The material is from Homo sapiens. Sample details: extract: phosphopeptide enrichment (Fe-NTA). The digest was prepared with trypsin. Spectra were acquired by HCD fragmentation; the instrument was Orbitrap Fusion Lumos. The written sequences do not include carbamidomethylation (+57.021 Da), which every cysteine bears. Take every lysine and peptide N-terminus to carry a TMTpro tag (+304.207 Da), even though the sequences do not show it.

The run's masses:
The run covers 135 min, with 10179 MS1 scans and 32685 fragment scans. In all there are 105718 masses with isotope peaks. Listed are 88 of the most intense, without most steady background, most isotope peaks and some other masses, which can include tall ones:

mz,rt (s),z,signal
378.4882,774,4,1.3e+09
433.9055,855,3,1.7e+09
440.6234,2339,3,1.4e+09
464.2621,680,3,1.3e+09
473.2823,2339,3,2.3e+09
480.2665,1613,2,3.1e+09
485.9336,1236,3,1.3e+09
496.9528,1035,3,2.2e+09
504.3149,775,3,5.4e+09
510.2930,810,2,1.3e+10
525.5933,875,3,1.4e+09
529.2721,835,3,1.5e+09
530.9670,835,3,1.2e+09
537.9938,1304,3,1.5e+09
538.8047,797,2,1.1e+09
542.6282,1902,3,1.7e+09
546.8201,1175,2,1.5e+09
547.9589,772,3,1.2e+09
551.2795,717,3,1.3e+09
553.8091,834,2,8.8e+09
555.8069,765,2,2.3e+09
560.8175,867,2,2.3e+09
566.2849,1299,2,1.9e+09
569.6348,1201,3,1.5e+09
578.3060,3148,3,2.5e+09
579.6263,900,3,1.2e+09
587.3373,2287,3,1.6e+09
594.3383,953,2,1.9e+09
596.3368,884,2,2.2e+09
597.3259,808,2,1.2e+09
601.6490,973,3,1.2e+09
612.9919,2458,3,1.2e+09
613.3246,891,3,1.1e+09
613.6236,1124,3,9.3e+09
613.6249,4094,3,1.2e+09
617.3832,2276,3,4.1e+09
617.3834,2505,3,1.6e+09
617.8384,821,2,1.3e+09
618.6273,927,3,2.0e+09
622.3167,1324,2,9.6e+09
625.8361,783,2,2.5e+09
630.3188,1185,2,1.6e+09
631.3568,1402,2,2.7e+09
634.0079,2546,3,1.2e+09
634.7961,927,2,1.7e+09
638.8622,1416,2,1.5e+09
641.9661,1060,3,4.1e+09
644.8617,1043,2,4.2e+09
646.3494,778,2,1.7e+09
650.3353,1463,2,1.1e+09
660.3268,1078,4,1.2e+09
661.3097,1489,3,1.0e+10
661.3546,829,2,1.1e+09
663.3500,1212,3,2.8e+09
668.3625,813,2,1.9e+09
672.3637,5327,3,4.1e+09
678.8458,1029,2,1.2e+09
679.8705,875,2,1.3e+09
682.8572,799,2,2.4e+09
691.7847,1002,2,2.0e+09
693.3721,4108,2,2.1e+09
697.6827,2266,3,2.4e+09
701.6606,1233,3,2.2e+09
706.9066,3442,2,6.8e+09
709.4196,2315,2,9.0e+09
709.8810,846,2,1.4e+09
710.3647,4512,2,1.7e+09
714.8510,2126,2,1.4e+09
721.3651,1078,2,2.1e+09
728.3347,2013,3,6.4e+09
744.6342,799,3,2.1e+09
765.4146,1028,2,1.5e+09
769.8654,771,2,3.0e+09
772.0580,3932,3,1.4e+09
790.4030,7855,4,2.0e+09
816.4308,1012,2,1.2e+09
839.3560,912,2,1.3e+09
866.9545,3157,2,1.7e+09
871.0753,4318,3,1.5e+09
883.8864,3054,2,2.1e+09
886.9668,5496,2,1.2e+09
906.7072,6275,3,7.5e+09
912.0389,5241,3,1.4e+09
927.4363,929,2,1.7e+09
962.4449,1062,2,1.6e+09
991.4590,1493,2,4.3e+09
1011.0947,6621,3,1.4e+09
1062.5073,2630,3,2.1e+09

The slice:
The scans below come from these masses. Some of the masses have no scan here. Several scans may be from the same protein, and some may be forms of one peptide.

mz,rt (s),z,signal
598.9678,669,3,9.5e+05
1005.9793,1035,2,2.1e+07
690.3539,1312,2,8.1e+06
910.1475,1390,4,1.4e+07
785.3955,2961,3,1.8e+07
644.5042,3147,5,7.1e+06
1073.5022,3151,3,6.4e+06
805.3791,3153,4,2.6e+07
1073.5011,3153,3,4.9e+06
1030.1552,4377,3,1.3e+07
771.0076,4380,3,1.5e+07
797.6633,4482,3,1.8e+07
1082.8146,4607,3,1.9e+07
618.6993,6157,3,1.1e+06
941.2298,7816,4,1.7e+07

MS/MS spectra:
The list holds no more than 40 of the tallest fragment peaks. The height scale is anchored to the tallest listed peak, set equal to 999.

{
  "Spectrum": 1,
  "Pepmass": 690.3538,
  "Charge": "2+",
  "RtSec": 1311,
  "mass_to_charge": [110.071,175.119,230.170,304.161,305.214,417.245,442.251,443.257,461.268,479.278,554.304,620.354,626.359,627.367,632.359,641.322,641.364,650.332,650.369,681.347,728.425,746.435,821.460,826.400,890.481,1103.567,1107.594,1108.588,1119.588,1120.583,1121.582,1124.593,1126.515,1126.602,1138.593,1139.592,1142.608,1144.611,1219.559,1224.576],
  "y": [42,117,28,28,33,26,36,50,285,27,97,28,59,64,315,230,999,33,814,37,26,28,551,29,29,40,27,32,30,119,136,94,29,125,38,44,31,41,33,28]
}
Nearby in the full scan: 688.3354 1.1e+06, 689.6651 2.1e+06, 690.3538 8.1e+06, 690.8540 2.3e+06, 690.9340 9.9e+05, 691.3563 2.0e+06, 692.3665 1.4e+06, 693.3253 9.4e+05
Identified fragments: 175.119: y1, 304.161: y2, 417.245: y3, 554.304: y4, 821.460: y7, 826.400: b5, 890.481: y8-H3PO4, 461.268: b2-H3PO4, 728.425: b5-H3PO4, 641.364: parent-H3PO4^2, 681.347: parent-H2O^2, 110.071: imm. H, 305.214: intact tag
Candidate peptides:
#1 SS[+79.9663]PGIHLER [0.80]
#2 S[+79.9663]SPGIHLER [0.20]
From: Mediator of DNA damage checkpoint protein 1 (MDC1, Q14676)

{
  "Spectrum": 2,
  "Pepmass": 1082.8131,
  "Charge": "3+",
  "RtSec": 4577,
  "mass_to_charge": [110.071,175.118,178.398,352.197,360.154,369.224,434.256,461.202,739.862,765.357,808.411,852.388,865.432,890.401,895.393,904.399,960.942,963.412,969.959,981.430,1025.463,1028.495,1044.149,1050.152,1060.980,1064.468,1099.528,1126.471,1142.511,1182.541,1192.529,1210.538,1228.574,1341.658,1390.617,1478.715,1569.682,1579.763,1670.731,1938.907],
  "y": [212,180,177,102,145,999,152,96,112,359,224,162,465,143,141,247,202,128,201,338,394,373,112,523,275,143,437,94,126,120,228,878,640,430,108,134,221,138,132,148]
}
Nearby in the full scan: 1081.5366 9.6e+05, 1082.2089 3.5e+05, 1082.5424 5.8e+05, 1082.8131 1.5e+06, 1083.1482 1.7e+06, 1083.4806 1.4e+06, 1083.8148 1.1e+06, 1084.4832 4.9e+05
Identified fragments: 175.118: y1, 369.224: y3, 963.412: y8, 1126.471: y9, 434.256: b1, 765.357: b4, 852.388: b5, 981.430: b6, 1210.538: b8, 1569.682: b11, 1670.731: b12, 904.399: b13^2, 960.942: b14^2, 1025.463: b15^2, 1060.980: b16^2, 1142.511: b17^2, 352.197: y3-NH3, 808.411: y7-H3PO4, 865.432: y8-H3PO4, 1028.495: y9-H3PO4, 1099.528: y10-H3PO4, 1228.574: y11-H3PO4, 1341.658: y12-H3PO4, 1478.715: y13-H3PO4, 739.862: y13-H3PO4^2, 1579.763: y14-H3PO4, 1938.907: y17-H3PO4, 969.959: y17-H3PO4^2, 1064.468: b7-H2O, 1192.529: b8-H2O, 895.393: b13-H2O^2, 1390.617: b22-H3PO4^2, 1182.541: a8, 1050.152: parent-H3PO4^3, 360.154: PFD internal, 461.202: PFDT internal, 110.071: imm. H
Candidate peptides:
#1 ESEDSETQPFDTHLEAYGPCLS[+79.9663]PPR [0.99]
From: Mediator of DNA damage checkpoint protein 1 (MDC1, Q14676)

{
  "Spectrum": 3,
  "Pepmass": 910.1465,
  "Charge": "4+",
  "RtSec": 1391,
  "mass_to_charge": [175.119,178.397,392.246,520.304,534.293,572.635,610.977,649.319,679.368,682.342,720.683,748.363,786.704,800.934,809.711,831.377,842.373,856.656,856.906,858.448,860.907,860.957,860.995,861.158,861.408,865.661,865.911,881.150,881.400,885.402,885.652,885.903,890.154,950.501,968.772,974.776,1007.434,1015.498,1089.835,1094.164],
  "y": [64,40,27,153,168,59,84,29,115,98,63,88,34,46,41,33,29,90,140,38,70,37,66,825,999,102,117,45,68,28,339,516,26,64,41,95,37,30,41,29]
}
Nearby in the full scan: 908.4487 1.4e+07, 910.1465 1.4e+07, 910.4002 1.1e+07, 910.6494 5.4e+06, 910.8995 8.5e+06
Identified fragments: 175.119: y1, 950.501: y8, 679.368: y12^2, 800.934: y14^2, 534.293: y14^3, 858.448: y15^2, 572.635: y15^3, 610.977: y16^3, 649.319: y17^3, 682.342: y18^3, 720.683: y19^3, 392.246: b1, 520.304: b2, 1015.498: b7, 885.652: parent-H3PO4^4, 885.903: parent-H3PO4^4 M+1
Candidate peptides:
#1 SQPPGEDS[+79.9663]DT[+79.9663]DVDDDSRPPGRPAEVHLER [0.90]
From: Mediator of DNA damage checkpoint protein 1 (MDC1, Q14676)

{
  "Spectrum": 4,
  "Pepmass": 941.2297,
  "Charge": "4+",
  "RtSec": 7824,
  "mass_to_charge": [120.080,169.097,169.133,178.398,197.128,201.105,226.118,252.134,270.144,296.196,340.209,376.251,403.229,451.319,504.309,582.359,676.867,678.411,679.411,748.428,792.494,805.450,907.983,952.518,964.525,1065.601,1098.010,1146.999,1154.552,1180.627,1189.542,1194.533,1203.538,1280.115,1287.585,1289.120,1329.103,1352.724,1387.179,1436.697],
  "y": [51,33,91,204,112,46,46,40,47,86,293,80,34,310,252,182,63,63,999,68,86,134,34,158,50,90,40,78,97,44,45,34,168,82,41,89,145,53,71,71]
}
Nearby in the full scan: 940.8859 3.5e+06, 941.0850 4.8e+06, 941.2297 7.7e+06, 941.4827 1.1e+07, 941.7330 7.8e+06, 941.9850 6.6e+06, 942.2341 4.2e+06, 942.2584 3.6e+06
Identified fragments: 451.319: y1, 582.359: y2, 679.411: y3, 340.209: y3^2, 792.494: y4, 376.251: b1, 504.309: b2, 748.428: b4, 805.450: b5, 952.518: b6, 1065.601: b7, 1180.627: b8, 1146.999: b17^2, 1203.538: b18^2, 1287.585: b20^2, 1098.010: b17-H3PO4^2, 1154.552: b18-H3PO4^2, 1194.533: b18-H2O^2, 1289.120: b21-H3PO4^2, 1329.103: b21-H2O^2, 1387.179: b23-H3PO4^2, 169.097: PA internal, 169.133: PV-CO internal, 197.128: PV internal, 226.118: QP internal, 252.134: PAT-H2O internal, 270.144: PAT internal, 296.196: PVV internal, 120.080: imm. F
Candidate peptides:
#1 AQPFGFIDS[+79.9663]DTDAEEERIPATPVVIPMK [0.65]
#2 AQPFGFIDSDT[+79.9663]DAEEERIPATPVVIPMK [0.30]
From: Mediator of DNA damage checkpoint protein 1 (MDC1, Q14676)

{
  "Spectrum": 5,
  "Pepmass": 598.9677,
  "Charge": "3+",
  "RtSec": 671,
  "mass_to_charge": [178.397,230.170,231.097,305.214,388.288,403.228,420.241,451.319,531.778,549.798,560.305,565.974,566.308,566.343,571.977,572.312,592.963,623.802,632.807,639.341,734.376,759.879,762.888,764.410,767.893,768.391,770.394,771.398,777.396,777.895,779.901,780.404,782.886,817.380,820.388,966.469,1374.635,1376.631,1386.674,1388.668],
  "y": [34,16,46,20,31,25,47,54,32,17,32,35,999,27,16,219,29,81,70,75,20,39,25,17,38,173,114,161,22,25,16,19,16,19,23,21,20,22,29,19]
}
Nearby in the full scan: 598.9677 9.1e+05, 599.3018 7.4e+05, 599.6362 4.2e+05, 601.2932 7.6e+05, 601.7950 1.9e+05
Identified fragments: 451.319: y1, 566.343: y2, 420.241: b1, 403.228: b4^2, 531.778: b6^2, 764.410: y4-H3PO4, 639.341: y8-H3PO4^2, 623.802: b8-H3PO4^2, 566.308: parent-H3PO4^3, 592.963: parent-H2O^3, 305.214: intact tag
Candidate peptides:
#1 DTQRQES[+79.9663]DK [0.99]
From: Mediator of DNA damage checkpoint protein 1 (MDC1, Q14676)

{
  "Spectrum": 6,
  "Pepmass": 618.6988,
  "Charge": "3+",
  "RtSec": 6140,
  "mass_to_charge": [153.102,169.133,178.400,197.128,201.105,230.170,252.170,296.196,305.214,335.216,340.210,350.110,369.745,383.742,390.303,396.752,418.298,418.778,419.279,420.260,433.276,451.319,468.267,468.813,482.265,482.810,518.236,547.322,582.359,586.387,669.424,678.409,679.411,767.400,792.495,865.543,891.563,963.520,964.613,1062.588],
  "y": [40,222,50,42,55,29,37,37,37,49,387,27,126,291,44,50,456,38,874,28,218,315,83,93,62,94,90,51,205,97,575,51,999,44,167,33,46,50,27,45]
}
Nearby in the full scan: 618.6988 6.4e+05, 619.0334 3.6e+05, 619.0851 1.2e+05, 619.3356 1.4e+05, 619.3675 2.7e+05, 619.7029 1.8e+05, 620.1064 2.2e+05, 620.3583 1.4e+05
Identified fragments: 451.319: y1, 582.359: y2, 679.411: y3, 340.210: y3^2, 792.495: y4, 396.752: y4^2, 891.563: y5, 418.298: b1, 586.387: b3, 767.400: b4, 963.520: b6, 1062.588: b7, 669.424: b4-H3PO4, 865.543: b6-H3PO4, 964.613: b7-H3PO4, 390.303: a1, 169.133: PV-CO internal, 197.128: PV internal, 296.196: PVV internal, 350.110: PAT[+79.9663] internal, 305.214: intact tag
Candidate peptides:
#1 IPAT[+79.9663]PVVIPMK [0.99]
From: Mediator of DNA damage checkpoint protein 1 (MDC1, Q14676)

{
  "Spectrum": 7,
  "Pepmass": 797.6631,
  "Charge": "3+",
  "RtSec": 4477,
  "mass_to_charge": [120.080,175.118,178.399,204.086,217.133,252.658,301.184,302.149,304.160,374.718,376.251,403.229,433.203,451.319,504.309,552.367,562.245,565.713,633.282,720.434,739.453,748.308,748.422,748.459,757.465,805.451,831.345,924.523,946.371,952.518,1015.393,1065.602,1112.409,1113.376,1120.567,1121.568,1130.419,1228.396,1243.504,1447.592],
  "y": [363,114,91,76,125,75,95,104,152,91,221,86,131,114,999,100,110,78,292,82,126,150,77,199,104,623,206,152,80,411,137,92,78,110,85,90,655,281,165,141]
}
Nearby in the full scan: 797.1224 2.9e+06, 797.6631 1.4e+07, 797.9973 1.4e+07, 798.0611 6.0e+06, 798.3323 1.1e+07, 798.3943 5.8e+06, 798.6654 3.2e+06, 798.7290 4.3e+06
Identified fragments: 175.118: y1, 304.160: y2, 433.203: y3, 562.245: y4, 633.282: y5, 748.308: y6, 376.251: b1, 504.309: b2, 748.422: b4, 805.451: b5, 952.518: b6, 1065.602: b7, 831.345: y7-H3PO4, 946.371: y8-H3PO4, 1113.376: y9-H3PO4, 1228.396: y10-H3PO4, 720.434: a4, 924.523: a6, 302.149: PFG internal, 120.080: imm. F
Candidate peptides:
#1 AQPFGFIDS[+79.9663]DT[+79.9663]DAEEER [0.99]
From: Mediator of DNA damage checkpoint protein 1 (MDC1, Q14676)

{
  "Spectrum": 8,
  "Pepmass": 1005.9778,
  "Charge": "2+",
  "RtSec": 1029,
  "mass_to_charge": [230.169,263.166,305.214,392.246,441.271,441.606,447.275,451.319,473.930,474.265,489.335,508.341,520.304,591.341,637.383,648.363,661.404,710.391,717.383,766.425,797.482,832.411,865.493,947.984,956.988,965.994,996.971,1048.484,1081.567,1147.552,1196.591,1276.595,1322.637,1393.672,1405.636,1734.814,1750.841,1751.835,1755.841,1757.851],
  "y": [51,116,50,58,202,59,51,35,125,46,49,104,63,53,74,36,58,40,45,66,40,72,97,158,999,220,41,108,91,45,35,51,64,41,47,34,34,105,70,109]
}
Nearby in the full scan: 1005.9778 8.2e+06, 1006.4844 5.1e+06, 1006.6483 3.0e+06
Identified fragments: 451.319: y1, 508.341: y2, 637.383: y3, 766.425: y4, 865.493: y5, 1081.567: y7, 1196.591: y8, 392.246: b1, 520.304: b2, 591.341: b3, 648.363: b4, 1322.637: y10-H3PO4, 1393.672: y11-H3PO4, 717.383: b5-H3PO4, 832.411: b6-H3PO4, 1048.484: b8-H3PO4, 1147.552: b9-H3PO4, 1276.595: b10-H3PO4, 1405.636: b11-H3PO4, 956.988: parent-H3PO4^2, 996.971: parent-H2O^2, 305.214: intact tag
Candidate peptides:
#1 SQAGS[+79.9663]DTDVEEGK [0.99]
From: Mediator of DNA damage checkpoint protein 1 (MDC1, Q14676)

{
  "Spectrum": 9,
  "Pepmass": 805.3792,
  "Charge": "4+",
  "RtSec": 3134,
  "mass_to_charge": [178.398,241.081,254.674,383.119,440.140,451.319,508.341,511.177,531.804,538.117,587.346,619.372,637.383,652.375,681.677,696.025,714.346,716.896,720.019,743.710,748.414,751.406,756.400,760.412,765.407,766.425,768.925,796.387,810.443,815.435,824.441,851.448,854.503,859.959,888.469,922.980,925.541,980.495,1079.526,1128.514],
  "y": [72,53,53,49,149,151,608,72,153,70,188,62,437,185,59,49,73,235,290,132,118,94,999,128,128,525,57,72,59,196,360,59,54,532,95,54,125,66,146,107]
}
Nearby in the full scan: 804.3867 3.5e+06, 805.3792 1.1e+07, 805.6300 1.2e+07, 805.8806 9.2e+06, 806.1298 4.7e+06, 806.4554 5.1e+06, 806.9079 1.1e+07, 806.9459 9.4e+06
Against scan 8, the neutral mass is about 1207.55 Da heavier. Recurring here: that scan's y1, y2, y3 and y4.
Identified fragments: 451.319: y1, 508.341: y2, 254.674: y2^2, 637.383: y3, 766.425: y4, 587.346: b4, 854.503: b7, 925.541: b8, 531.804: b9^2, 652.375: b11^2, 716.896: b12^2, 760.412: b13^2, 824.441: b14^2, 859.959: b15^2, 888.469: b16^2, 619.372: y3-H2O, 748.414: y4-H2O, 751.406: b13-H2O^2, 815.435: b14-H2O^2, 851.448: b15-NH3^2, 922.980: b17-H3PO4^2, 980.495: b18-H3PO4^2, 1128.514: b20-H3PO4^2
Candidate peptides:
#1 GPGAPGLAHLQESQAGS[+79.9663]DT[+79.9663]DVEEGK [0.95]
From: Mediator of DNA damage checkpoint protein 1 (MDC1, Q14676)

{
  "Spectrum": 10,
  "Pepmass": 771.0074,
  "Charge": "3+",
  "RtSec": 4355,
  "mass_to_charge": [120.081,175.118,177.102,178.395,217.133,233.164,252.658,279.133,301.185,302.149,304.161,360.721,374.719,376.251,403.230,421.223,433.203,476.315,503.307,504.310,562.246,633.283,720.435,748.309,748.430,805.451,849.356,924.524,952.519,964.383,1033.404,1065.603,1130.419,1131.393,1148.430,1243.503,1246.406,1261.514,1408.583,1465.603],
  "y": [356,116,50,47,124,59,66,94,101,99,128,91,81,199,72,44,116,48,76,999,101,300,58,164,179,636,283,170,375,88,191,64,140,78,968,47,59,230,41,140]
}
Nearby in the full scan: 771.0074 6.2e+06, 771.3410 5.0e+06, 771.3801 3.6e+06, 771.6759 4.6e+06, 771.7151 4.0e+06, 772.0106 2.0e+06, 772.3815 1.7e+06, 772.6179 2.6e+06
Against scan 7, the neutral mass is about 79.97 Da lighter. Shared peaks include that scan's b6, b7, y1, y2, y3, y4, y5 and y6.
Identified fragments: 175.118: y1, 304.161: y2, 433.203: y3, 562.246: y4, 633.283: y5, 748.309: y6, 849.356: y7, 964.383: y8, 1246.406: y10, 376.251: b1, 504.310: b2, 748.430: b4, 805.451: b5, 952.519: b6, 1065.603: b7, 1033.404: y9-H3PO4, 1148.430: y10-H3PO4, 1261.514: y11-H3PO4, 1408.583: y12-H3PO4, 1465.603: y13-H3PO4, 476.315: a2, 720.435: a4, 924.524: a6, 302.149: PFG internal, 120.081: imm. F
Candidate peptides:
#1 AQPFGFIDS[+79.9663]DTDAEEER [0.99]
From: Mediator of DNA damage checkpoint protein 1 (MDC1, Q14676)

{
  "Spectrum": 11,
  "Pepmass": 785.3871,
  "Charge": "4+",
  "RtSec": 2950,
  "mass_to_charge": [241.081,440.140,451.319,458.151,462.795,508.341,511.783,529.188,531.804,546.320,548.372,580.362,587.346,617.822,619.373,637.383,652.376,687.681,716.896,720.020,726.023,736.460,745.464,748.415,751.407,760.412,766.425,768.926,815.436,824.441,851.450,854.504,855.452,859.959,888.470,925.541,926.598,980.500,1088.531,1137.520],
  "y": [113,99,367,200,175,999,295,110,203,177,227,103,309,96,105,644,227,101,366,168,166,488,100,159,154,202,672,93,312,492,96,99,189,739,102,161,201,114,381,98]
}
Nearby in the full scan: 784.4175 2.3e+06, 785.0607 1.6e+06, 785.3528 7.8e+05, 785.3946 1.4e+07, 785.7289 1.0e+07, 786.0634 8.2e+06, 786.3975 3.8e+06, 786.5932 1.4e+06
Against scan 9, this peptide measures about 79.97 Da lighter. The peaks in common include that scan's b13^2, b14^2, b15^2, b16^2, y1, y2, y3 and y4.
Identified fragments: 451.319: y1, 508.341: y2, 637.383: y3, 766.425: y4, 587.346: b4, 854.504: b7, 925.541: b8, 531.804: b9^2, 652.376: b11^2, 716.896: b12^2, 760.412: b13^2, 824.441: b14^2, 859.959: b15^2, 888.470: b16^2, 1137.520: b20^2, 619.373: y3-H2O, 748.415: y4-H2O, 751.407: b13-H2O^2, 815.436: b14-H2O^2, 851.450: b15-NH3^2, 980.500: b18-H3PO4^2, 1088.531: b20-H3PO4^2
Candidate peptides:
#1 GPGAPGLAHLQESQAGS[+79.9663]DTDVEEGK [0.65]
#2 GPGAPGLAHLQESQAGSDT[+79.9663]DVEEGK [0.35]
From: Mediator of DNA damage checkpoint protein 1 (MDC1, Q14676)

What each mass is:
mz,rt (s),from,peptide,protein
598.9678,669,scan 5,DTQRQES[+79.9663]DK,MDC1
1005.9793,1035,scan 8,SQAGS[+79.9663]DTDVEEGK,MDC1
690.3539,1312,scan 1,SS[+79.9663]PGIHLER (site uncertain),MDC1
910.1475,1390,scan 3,SQPPGEDS[+79.9663]DT[+79.9663]DVDDDSRPPGRPAEVHLER,MDC1
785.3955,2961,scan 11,GPGAPGLAHLQESQAGS[+79.9663]DTDVEEGK (site uncertain),MDC1
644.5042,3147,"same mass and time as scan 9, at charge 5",GPGAPGLAHLQESQAGS[+79.9663]DT[+79.9663]DVEEGK,MDC1
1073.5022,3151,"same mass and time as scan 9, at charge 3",GPGAPGLAHLQESQAGS[+79.9663]DT[+79.9663]DVEEGK,MDC1
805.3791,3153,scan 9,GPGAPGLAHLQESQAGS[+79.9663]DT[+79.9663]DVEEGK,MDC1
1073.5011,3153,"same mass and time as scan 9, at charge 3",GPGAPGLAHLQESQAGS[+79.9663]DT[+79.9663]DVEEGK,MDC1
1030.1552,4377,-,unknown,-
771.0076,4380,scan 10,AQPFGFIDS[+79.9663]DTDAEEER,MDC1
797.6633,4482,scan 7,AQPFGFIDS[+79.9663]DT[+79.9663]DAEEER,MDC1
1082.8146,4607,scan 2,ESEDSETQPFDTHLEAYGPCLS[+79.9663]PPR,MDC1
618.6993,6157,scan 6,IPAT[+79.9663]PVVIPMK,MDC1
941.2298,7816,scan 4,AQPFGFIDS[+79.9663]DTDAEEERIPATPVVIPMK (site uncertain),MDC1

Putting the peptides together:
- Scans 1, 2, 3, 4, 5, 6, 7, 8, 9, 10 and 11: 9 peptides of Mediator of DNA damage checkpoint protein 1 (MDC1, Q14676). These scans cover residues 292-348, 360-384, 504-512, 759-783 and 868-876 of its 2089 residues.